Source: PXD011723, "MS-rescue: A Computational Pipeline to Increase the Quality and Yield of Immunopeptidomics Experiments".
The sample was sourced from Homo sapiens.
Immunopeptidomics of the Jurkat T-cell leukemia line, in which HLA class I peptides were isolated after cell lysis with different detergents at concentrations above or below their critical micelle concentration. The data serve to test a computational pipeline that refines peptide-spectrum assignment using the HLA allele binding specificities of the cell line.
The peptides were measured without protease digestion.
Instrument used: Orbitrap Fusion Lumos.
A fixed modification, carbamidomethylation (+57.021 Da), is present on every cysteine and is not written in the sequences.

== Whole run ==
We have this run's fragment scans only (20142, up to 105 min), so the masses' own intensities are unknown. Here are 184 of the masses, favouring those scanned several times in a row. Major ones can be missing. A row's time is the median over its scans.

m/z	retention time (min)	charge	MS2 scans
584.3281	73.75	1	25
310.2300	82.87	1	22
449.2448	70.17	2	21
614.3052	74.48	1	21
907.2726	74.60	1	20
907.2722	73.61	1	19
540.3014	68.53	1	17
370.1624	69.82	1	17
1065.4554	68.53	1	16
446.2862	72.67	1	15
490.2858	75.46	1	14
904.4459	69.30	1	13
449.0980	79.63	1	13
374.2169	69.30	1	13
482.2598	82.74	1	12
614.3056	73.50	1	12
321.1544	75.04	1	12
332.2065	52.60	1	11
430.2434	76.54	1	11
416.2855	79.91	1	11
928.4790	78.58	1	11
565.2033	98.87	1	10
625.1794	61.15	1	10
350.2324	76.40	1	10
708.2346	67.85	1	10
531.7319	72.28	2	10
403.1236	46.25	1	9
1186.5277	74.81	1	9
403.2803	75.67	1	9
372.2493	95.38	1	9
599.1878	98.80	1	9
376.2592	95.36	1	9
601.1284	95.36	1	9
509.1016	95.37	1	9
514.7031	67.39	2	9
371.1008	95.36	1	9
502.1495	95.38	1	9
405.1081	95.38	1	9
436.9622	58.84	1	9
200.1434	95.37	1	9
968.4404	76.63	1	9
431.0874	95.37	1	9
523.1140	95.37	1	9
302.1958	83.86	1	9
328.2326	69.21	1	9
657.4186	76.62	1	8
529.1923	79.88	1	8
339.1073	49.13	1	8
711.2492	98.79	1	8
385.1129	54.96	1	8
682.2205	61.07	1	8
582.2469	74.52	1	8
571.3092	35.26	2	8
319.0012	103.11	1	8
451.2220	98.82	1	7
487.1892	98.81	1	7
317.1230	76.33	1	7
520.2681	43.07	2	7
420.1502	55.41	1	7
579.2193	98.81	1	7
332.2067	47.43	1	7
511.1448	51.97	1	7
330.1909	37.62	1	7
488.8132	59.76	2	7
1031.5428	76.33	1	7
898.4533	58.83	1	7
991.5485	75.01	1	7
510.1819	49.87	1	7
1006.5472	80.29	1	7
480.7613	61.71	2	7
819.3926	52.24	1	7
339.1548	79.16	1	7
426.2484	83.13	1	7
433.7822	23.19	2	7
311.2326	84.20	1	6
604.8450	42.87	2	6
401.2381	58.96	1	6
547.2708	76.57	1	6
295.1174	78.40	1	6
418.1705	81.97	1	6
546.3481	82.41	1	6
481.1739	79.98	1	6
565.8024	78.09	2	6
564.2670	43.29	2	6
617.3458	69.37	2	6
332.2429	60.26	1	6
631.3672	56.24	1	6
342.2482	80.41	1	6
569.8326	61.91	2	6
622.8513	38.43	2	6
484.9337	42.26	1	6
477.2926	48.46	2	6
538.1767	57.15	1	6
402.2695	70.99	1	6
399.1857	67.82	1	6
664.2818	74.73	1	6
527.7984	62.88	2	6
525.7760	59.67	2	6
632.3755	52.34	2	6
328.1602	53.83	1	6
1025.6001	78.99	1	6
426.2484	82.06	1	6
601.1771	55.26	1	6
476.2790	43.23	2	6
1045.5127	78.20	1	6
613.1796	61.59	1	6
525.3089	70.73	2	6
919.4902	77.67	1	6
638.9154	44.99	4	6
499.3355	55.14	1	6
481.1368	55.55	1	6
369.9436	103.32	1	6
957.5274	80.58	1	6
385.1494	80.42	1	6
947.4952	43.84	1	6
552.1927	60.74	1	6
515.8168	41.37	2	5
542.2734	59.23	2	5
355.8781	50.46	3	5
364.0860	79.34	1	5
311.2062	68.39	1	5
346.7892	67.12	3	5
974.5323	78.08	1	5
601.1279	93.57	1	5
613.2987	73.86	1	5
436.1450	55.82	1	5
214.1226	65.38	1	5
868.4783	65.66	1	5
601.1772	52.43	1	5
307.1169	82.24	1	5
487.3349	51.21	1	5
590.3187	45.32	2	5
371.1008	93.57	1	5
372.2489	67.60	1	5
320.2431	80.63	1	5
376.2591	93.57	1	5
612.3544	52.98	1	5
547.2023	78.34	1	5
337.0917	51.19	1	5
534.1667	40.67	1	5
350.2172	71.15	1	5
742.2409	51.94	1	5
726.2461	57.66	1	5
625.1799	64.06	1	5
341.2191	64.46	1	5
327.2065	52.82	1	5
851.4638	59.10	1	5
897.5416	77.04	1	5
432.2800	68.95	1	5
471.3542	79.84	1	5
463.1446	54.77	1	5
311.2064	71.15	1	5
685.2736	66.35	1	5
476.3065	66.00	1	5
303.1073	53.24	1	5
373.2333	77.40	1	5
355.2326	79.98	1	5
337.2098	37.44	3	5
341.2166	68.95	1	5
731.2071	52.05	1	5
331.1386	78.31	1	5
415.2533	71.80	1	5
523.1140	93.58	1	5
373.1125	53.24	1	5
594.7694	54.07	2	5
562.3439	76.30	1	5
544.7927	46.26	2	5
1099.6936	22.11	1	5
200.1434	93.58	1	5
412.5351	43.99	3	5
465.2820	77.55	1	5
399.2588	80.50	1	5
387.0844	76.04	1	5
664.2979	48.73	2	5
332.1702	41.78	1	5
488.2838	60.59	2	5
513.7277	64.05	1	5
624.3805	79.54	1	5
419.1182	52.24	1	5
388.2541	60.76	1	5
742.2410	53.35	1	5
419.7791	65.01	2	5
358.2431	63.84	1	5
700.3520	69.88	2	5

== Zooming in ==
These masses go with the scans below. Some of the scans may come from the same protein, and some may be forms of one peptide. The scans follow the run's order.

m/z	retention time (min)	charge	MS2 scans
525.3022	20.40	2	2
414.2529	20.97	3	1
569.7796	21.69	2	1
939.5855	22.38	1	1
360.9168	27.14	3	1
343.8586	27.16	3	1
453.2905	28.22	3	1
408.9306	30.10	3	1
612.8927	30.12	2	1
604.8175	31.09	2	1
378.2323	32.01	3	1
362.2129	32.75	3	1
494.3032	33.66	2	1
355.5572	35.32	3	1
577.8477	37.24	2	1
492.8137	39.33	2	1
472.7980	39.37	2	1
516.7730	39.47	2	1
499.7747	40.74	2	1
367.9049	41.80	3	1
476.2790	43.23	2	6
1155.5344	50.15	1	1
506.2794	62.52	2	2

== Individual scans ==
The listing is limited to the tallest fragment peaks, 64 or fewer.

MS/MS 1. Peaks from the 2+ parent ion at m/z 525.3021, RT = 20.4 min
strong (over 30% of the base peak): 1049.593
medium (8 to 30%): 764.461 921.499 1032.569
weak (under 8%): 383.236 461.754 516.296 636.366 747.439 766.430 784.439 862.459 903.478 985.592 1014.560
Sequences that fit: none found

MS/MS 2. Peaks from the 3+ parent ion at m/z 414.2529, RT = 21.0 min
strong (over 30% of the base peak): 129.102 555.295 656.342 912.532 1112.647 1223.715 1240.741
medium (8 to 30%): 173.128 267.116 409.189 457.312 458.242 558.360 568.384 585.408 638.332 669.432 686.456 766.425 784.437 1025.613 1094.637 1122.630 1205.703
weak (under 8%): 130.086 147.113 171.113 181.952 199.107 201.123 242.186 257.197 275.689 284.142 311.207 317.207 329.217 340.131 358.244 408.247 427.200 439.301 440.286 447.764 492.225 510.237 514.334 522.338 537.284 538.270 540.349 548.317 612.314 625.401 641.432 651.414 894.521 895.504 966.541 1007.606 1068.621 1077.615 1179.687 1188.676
Sequences that fit:
1. KTVKKTNFFK (prob. 70%)
Fragment ions:
y1 147.113
y4 555.295
y5 656.342
y6 784.437
y7 912.532
y9 1112.647
b3 329.217
b4 457.312
b5 585.408
b6 686.456
b9 1094.637
y1-H2O 129.102
y1-NH3 130.086
y4-H2O 537.284
y4-NH3 538.270
y5-H2O 638.332
y6-H2O 766.425
y7-H2O 894.521
y7-NH3 895.504
y7-H2O²⁺ 447.764
y9-NH3²⁺ 548.317
b3-H2O 311.207
b4-H2O 439.301
b4-NH3 440.286
b5-NH3 568.384
b6-NH3 669.432
b9-NH3 1077.615
parent-H2O³⁺ 408.247
parent 1240.741
internal-TV-CO 173.128
internal-TV 201.123
internal-KK 257.197
internal-KKT 358.244
internal-NFF 409.189
internal-TNFF 510.237

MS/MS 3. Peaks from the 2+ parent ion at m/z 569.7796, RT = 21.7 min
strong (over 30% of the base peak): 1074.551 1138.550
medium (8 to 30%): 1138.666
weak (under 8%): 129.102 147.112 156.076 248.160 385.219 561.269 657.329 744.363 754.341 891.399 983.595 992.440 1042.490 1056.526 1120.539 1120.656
Sequences that fit:
1. RLDTGNSM(ox)TK (prob. 90%)
Fragment ions:
y1 147.112
y2 248.160
y7 754.341
b3 385.219
b6 657.329
b7 744.363
b8 891.399
b9 992.440
y1-H2O 129.102
parent-NH3²⁺ 561.269
parent 1138.550

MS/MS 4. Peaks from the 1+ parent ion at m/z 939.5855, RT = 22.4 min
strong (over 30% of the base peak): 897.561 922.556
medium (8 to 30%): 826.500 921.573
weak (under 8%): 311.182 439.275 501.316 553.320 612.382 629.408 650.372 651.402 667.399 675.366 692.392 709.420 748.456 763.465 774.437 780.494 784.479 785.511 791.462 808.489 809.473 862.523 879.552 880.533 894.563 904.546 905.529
Sequences that fit:
1. GPRKGGRVI (prob. 99%)
Fragment ions:
y5 501.316
y6 629.408
y7 785.511
b3 311.182
b4 439.275
b6 553.320
b7 709.420
b8 808.489
y6-NH3 612.382
b7-NH3 692.392
b8-NH3 791.462
a8 780.494
parent-H2O 921.573
parent-NH3 922.556

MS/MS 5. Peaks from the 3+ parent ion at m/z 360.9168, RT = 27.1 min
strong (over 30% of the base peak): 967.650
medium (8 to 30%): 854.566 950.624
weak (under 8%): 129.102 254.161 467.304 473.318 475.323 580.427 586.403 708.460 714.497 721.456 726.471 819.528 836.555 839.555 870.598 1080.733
Sequences that fit:
1. LPRKLGRKL (prob. 99%)
Fragment ions:
y4 473.318
y5 586.403
y6 714.497
y7 870.598
y8 967.650
b8²⁺ 475.323
y8-NH3 950.624
parent 1080.733
internal-PR 254.161
internal-PRKLGR 708.460

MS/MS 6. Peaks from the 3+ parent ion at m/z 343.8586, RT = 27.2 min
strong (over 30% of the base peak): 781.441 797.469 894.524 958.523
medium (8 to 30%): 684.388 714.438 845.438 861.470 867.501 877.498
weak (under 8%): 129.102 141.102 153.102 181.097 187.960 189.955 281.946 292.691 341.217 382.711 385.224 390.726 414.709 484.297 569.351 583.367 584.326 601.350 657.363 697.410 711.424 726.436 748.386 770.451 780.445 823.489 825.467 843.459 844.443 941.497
Sequences that fit:
1. APM(ox)NVRRGL (prob. 90%)
Fragment ions:
y6 714.438
y7 861.470
y8 958.523
y4-NH3 484.297
y5-NH3 583.367
y6-NH3 697.410
y7-CH4SO 797.469
y7-NH3 844.443
y8-CH4SO 894.524
y8-NH3 941.497
a2 141.102

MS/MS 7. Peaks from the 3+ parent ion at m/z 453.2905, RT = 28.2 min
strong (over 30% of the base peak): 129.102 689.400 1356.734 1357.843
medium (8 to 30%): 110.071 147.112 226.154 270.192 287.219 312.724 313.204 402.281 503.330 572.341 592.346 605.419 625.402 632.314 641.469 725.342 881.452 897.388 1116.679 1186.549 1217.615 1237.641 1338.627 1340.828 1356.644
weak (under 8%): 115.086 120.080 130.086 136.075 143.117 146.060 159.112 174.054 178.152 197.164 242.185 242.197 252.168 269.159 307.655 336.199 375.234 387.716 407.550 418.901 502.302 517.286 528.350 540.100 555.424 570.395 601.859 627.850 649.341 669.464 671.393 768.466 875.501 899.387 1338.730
Sequences that fit:
1. KIIKSVPGKLM(ox)K (prob. 99%)
Fragment ions:
y1 147.112
y5 592.346
y6 689.400
y8 875.501
y9²⁺ 502.302
y10 1116.679
b2 242.185
b5 570.395
b6 669.464
y1-H2O 129.102
y1-NH3 130.086
y5-CH4SO 528.350
y6-CH4SO 625.402
a6 641.469

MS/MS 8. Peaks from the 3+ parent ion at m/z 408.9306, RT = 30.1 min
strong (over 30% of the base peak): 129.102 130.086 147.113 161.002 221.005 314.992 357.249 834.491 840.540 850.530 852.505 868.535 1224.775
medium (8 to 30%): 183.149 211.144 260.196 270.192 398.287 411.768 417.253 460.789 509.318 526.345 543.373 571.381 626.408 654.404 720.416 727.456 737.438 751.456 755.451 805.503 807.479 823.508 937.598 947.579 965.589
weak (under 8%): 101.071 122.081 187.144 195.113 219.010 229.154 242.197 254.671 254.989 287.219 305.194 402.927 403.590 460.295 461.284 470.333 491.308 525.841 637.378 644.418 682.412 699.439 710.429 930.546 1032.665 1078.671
Sequences that fit:
1. RLKQQTIPLK (prob. 99%)
Fragment ions:
y1 147.113
y2 260.196
y3 357.249
y4 470.333
y5 571.381
y6 699.439
b2 270.192
b3 398.287
b4 526.345
b5 654.404
b6 755.451
b7 868.535
b8 965.589
b9 1078.671
y1-H2O 129.102
y1-NH3 130.086
y6-NH3 682.412
y9-H2O²⁺ 525.841
b4-NH3 509.318
b4-H2O²⁺ 254.671
b5-NH3 637.378
b6-H2O 737.438
b7-H2O 850.530
b8-H2O 947.579
a2 242.197
a5 626.408
a6 727.456
a7 840.540
a8 937.598
parent-H2O³⁺ 402.927
parent 1224.775
internal-IP-CO 183.149
internal-IP 211.144
immonium Q 101.071

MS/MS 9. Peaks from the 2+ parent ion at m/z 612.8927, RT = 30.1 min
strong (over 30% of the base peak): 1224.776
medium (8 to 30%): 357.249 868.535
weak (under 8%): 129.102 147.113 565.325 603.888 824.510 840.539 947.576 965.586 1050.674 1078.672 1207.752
The same neutral mass as scan 8, at another charge and at about the same time. The peaks in common include that scan's b7, b8, b9, y1 and y3.
Sequences that fit:
1. RLKQQTIPLK (prob. 90%)
Fragment ions:
y1 147.113
y3 357.249
b7 868.535
b8 965.586
b9 1078.672
y1-H2O 129.102
y9-H2O 1050.674
b8-H2O 947.576
a7 840.539
parent-H2O²⁺ 603.888
parent 1224.776

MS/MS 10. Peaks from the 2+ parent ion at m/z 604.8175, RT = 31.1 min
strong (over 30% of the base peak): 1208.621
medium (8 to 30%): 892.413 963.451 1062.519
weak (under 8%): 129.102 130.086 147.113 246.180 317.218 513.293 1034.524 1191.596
Sequences that fit:
1. RIYGESADAVK (prob. 90%)
Fragment ions:
y1 147.113
y2 246.180
y3 317.218
b8 892.413
b9 963.451
b10 1062.519
y1-H2O 129.102
y1-NH3 130.086
a10 1034.524
parent 1208.621

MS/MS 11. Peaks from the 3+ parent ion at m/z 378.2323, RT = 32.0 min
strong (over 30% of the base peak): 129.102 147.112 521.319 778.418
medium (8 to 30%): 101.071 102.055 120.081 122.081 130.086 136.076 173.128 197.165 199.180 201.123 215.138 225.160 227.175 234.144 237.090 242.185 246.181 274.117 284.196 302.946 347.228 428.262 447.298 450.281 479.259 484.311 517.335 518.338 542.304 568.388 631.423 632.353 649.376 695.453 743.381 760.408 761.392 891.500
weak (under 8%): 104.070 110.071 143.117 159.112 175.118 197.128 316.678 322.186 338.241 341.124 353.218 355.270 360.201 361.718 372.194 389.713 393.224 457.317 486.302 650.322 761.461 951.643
Sequences that fit:
1. KLIEQAFRK (prob. 99%)
Fragment ions:
y1 147.112
y3 450.281
y4 521.319
y5 649.376
y6 778.418
y6²⁺ 389.713
y7 891.500
b2 242.185
b3 355.270
b4 484.311
y1-H2O 129.102
y1-NH3 130.086
y5-NH3 632.353
y5-NH3²⁺ 316.678
y6-H2O 760.408
y6-NH3 761.392
b2-NH3 225.160
b3-NH3 338.241
b4-NH3²⁺ 234.144
immonium Q 101.071
immonium E 102.055
immonium F 120.081

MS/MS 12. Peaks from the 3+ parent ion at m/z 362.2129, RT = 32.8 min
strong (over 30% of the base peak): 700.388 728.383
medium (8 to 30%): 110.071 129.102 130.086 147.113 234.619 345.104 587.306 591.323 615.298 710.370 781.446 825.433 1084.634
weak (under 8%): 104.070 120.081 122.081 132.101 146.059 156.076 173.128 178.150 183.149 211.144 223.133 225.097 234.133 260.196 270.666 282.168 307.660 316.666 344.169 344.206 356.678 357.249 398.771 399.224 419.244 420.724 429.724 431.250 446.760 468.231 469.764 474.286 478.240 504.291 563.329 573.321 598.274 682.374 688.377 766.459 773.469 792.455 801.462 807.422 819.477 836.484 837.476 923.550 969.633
Sequences that fit:
1. HSSRFIPLK (prob. 99%)
Fragment ions:
y1 147.113
y2 260.196
y3 357.249
y8²⁺ 474.286
b2 225.097
b4 468.231
b4²⁺ 234.619
b5 615.298
b6 728.383
b7 825.433
b8²⁺ 469.764
y1-H2O 129.102
y1-NH3 130.086
b5-NH3 598.274
b6-H2O 710.370
b7-H2O 807.422
a5 587.306
a6 700.388
internal-IP-CO 183.149
internal-IP 211.144
internal-SSRF 478.240
internal-SRFI 504.291
immonium H 110.071
immonium F 120.081

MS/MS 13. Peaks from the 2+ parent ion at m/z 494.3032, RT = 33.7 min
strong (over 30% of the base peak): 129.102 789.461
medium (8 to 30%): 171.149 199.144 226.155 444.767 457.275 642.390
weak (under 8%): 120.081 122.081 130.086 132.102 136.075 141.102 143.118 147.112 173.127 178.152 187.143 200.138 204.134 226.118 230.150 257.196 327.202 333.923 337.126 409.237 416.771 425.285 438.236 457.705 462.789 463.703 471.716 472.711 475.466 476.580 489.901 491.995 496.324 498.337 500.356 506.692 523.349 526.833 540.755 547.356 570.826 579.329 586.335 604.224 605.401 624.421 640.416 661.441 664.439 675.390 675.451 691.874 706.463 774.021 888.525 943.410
Sequences that fit:
1. VVFGKPGVGK (prob. 99%)
Fragment ions:
y1 147.112
y2 204.134
y5 457.275
y7 642.390
y8 789.461
y9 888.525
y9²⁺ 444.767
b2 199.144
y1-H2O 129.102
y1-NH3 130.086
a2 171.149
internal-KP 226.155
immonium F 120.081

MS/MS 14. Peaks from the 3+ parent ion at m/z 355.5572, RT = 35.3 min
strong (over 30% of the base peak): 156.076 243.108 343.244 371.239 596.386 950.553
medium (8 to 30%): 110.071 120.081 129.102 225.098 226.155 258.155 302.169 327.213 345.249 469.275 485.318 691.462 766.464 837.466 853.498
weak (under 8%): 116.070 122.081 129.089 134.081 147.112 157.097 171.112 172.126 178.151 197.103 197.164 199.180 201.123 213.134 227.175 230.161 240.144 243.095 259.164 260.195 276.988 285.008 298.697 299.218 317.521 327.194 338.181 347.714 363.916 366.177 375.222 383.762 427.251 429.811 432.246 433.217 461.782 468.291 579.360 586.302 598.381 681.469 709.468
Sequences that fit:
1. RTLPKILSH (prob. 99%)
Fragment ions:
y1 156.076
y2 243.108
y4 469.275
y6²⁺ 347.714
b2 258.155
b3 371.239
b4 468.291
b5 596.386
b5²⁺ 298.697
b6 709.468
y2-H2O 225.098
y3-H2O 338.181
b2-H2O 240.144
b5-NH3 579.360
b6-H2O 691.462
a2 230.161
a3 343.244
internal-IL-CO 199.180
internal-LS 201.123
internal-PK 226.155
internal-IL 227.175
immonium H 110.071

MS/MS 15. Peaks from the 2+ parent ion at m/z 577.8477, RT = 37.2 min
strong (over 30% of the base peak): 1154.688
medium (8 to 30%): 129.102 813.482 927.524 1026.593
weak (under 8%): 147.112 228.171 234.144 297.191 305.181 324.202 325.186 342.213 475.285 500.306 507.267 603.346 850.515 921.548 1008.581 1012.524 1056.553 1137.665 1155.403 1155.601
Sequences that fit:
1. KVNPIQGLASK (prob. 99%)
Fragment ions:
y1 147.112
y2 234.144
y3 305.181
y5 475.285
y6 603.346
y8 813.482
y9 927.524
y10 1026.593
b2 228.171
b3 342.213
b8 850.515
b9 921.548
b10 1008.581
y1-H2O 129.102
b3-H2O 324.202
b3-NH3 325.186
parent 1154.688

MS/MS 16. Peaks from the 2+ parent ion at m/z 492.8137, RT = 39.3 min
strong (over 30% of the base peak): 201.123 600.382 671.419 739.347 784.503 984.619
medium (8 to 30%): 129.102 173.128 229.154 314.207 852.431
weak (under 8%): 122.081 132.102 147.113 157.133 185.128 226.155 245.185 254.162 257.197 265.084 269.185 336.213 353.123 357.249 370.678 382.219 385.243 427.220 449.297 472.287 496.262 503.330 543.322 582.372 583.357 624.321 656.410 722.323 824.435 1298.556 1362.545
Sequences that fit:
1. SLLAPIRSK (prob. 99%)
Fragment ions:
y1 147.113
y4 503.330
y5 600.382
y6 671.419
y6²⁺ 336.213
y7 784.503
y8²⁺ 449.297
b2 201.123
b3 314.207
b4 385.243
y1-H2O 129.102
y5-H2O 582.372
y5-NH3 583.357
a2 173.128
a4 357.249
parent 984.619
internal-LA-CO 157.133
internal-LA 185.128
Apparently also in the isolation window: RPQGGQDIL (2+), giving y1 132.102, y2 245.185, b2 254.162, b3 382.219, b5 496.262, b6 624.321, b7 739.347, b8 852.431

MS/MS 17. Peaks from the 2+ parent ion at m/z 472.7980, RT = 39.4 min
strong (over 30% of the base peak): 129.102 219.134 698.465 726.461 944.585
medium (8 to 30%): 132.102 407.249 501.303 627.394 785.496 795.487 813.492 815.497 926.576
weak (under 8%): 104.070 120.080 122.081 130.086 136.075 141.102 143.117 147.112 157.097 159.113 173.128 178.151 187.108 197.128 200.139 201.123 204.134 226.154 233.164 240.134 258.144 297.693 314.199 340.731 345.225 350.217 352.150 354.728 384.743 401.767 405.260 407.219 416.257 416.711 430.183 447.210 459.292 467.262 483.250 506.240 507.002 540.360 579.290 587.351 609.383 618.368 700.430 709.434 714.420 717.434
Sequences that fit:
1. KVRGVSVSL (prob. 99%)
Fragment ions:
y1 132.102
y2 219.134
b5 540.360
b6 627.394
b6²⁺ 314.199
b7 726.461
b8 813.492
b8²⁺ 407.249
y2-H2O 201.123
b6-H2O 609.383
b7-NH3 709.434
b7-H2O²⁺ 354.728
b8-H2O 795.487
a7 698.465
a8 785.496
parent 944.585

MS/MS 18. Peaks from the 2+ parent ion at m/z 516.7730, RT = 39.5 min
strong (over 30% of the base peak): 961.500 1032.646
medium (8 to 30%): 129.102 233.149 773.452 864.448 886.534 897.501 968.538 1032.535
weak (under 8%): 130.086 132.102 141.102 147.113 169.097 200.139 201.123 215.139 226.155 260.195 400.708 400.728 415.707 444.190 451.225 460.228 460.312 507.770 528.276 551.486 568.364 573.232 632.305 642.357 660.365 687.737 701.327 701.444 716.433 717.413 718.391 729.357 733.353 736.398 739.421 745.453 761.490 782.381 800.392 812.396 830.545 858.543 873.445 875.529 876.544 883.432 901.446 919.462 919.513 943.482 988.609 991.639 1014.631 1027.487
Sequences that fit:
1. APM(ox)QEKVTL (prob. 99%)
Fragment ions:
y1 132.102
y2 233.149
y4 460.312
y6 717.413
y7 864.448
y8 961.500
b2 169.097
b4 444.190
b5 573.232
b6 701.327
b7 800.392
b8 901.446
b8²⁺ 451.225
y2-H2O 215.139
y8-CH4SO 897.501
y8-H2O 943.482
b7-CH4SO 736.398
b7-H2O 782.381
b8-H2O 883.432
a2 141.102
a8 873.445
parent-H2O²⁺ 507.770
parent 1032.535
internal-PM(ox)QEKV 729.357

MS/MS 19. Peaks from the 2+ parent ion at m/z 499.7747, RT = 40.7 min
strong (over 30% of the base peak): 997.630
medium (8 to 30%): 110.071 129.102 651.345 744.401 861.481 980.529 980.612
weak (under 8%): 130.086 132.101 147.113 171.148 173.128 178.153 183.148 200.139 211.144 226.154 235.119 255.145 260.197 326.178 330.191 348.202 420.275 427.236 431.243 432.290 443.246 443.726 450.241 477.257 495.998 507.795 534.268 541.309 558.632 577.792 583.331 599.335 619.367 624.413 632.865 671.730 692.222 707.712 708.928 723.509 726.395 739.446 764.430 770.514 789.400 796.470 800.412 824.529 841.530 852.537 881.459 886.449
Sequences that fit:
1. HPLPEVAHV (prob. 99%)
Fragment ions:
y2 255.145
y3 326.178
y6 651.345
y7 764.430
y8 861.481
y8²⁺ 431.243
b2 235.119
b3 348.202
b7 744.401
b8 881.459
b3-H2O 330.191
b7-H2O 726.395
internal-PEVAH 534.268
immonium H 110.071

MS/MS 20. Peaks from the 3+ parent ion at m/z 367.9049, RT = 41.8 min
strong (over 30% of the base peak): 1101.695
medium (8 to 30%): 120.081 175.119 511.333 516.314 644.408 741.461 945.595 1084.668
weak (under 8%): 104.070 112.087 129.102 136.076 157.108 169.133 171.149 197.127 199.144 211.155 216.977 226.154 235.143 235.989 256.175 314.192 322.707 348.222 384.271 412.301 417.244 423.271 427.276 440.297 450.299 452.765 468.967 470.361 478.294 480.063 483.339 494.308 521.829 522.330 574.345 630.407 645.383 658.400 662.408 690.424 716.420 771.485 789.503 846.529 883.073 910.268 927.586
Sequences that fit:
1. RVLAAFLRR (prob. 99%)
Fragment ions:
y1 175.119
y5 662.408
y7 846.529
y8 945.595
b2 256.175
b4 440.297
b5 511.333
b6 658.400
b7 771.485
b8 927.586
y1-H2O 157.108
y2-NH3 314.192
y3-NH3 427.276
y4-NH3 574.345
y5-NH3 645.383
y6-NH3 716.420
b2-NH3²⁺ 120.081
b4-NH3 423.271
b5-NH3 494.308
a4 412.301
a5 483.339
a6 630.407
parent 1101.695
immonium R-NH3 112.087
Apparently also in the isolation window: VVYPKVIER (3+), giving b2 199.144, y3 417.244, y4 516.314, y5 644.408, y6 741.461

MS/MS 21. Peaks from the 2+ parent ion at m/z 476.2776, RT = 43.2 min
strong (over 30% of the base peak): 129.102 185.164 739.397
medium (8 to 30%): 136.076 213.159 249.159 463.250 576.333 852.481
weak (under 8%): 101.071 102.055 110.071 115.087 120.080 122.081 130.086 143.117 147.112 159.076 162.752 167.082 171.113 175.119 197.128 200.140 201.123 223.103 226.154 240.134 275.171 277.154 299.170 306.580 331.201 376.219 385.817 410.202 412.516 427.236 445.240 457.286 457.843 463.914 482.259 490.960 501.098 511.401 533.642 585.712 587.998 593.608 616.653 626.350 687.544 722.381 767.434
Sequences that fit:
1. VLYISTQK (prob. 99%)
Fragment ions:
y1 147.112
y2 275.171
y4 463.250
y6 739.397
y7 852.481
b2 213.159
b3 376.219
b5 576.333
y1-H2O 129.102
y1-NH3 130.086
y4-H2O 445.240
a2 185.164
internal-IS 201.123
internal-LY-CO 249.159
internal-LY 277.154
immonium Q 101.071
immonium Y 136.076

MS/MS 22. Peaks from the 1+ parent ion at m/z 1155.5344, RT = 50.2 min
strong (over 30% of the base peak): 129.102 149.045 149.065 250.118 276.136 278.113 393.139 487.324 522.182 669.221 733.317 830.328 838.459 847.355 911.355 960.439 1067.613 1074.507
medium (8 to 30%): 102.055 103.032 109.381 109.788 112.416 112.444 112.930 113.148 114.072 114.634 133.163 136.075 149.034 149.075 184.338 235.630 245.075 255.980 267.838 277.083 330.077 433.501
Sequences that fit:
1. NYDEM(ox)KNLL (prob. 99%)
Fragment ions:
y4 487.324
b2 278.113
b3 393.139
b4 522.182
b5 669.221
b7 911.355
b6-CH4SO 733.317
b7-CH4SO 847.355
b8-CH4SO 960.439
a2 250.118
immonium E 102.055
immonium Y 136.075

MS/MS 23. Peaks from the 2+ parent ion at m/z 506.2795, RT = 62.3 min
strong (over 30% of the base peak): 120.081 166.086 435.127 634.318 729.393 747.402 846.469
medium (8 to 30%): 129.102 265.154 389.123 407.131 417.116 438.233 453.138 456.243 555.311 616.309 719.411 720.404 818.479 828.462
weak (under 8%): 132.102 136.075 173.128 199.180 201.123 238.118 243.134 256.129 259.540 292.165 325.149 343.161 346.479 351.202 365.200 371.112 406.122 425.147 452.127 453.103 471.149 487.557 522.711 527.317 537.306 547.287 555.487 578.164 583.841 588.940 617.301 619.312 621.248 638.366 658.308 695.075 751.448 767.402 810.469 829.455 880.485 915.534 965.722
Sequences that fit:
1. KYPGTSIVF (prob. 99%)
Fragment ions:
y1 166.086
y2 265.154
b2 292.165
b5 547.287
b6 634.318
b7 747.402
b8 846.469
b6-H2O 616.309
b7-H2O 729.393
b7-H2O²⁺ 365.200
b8-H2O 828.462
a7 719.411
a8 818.479
internal-SI-CO 173.128
internal-SI 201.123
internal-PGT-H2O 238.118
internal-PGT 256.129
internal-PGTS 343.161
internal-PGTSI 456.243
internal-PGTSIV 555.311
immonium F 120.081
immonium Y 136.075

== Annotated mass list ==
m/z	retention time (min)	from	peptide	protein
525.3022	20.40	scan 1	unknown	-
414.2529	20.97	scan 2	KTVKKTNFFK (uncertain)	-
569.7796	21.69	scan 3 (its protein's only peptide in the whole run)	RLDTGNSM(ox)TK	CEP41 (rests on one peptide)
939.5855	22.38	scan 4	GPRKGGRVI	C19orf53
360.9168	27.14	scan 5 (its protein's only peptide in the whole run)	LPRKLGRKL	TACC1 (rests on one peptide)
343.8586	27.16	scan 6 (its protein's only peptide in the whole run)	APM(ox)NVRRGL	KLHL12 (rests on one peptide)
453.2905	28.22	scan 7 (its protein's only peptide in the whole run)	KIIKSVPGKLM(ox)K	SNX14 (rests on one peptide)
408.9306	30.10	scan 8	RLKQQTIPLK	HAUS1
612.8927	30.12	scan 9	RLKQQTIPLK	HAUS1
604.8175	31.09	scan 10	RIYGESADAVK	FXR1
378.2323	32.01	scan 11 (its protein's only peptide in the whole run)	KLIEQAFRK	FOXK2 (rests on one peptide)
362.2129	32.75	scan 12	HSSRFIPLK	RPS15
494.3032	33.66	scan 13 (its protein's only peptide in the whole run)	VVFGKPGVGK	AK9 (rests on one peptide)
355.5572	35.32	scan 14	RTLPKILSH	AGTPBP1
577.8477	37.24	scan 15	KVNPIQGLASK	COX4I1
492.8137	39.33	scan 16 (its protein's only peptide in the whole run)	SLLAPIRSK	INPP5E (rests on one peptide)
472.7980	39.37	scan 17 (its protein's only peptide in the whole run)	KVRGVSVSL	KIRREL2 (rests on one peptide)
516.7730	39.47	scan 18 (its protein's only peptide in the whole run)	APM(ox)QEKVTL	CRAMP1 (rests on one peptide)
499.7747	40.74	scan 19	HPLPEVAHV	COX4I1
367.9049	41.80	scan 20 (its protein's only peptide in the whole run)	RVLAAFLRR	BCL2L12 (rests on one peptide)
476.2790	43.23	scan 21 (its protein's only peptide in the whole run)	VLYISTQK	LSM6 (rests on one peptide)
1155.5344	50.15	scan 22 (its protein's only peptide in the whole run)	NYDEM(ox)KNLL	AFF2 (rests on one peptide)
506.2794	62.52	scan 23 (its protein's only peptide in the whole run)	KYPGTSIVF	SLC29A4 (rests on one peptide)

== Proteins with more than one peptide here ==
- Scans 15 and 19: 2 peptides of Cytochrome c oxidase subunit 4 isoform 1, mitochondrial (COX4I1, P13073). These scans cover residues 44-52 and 149-159 of its 169 residues.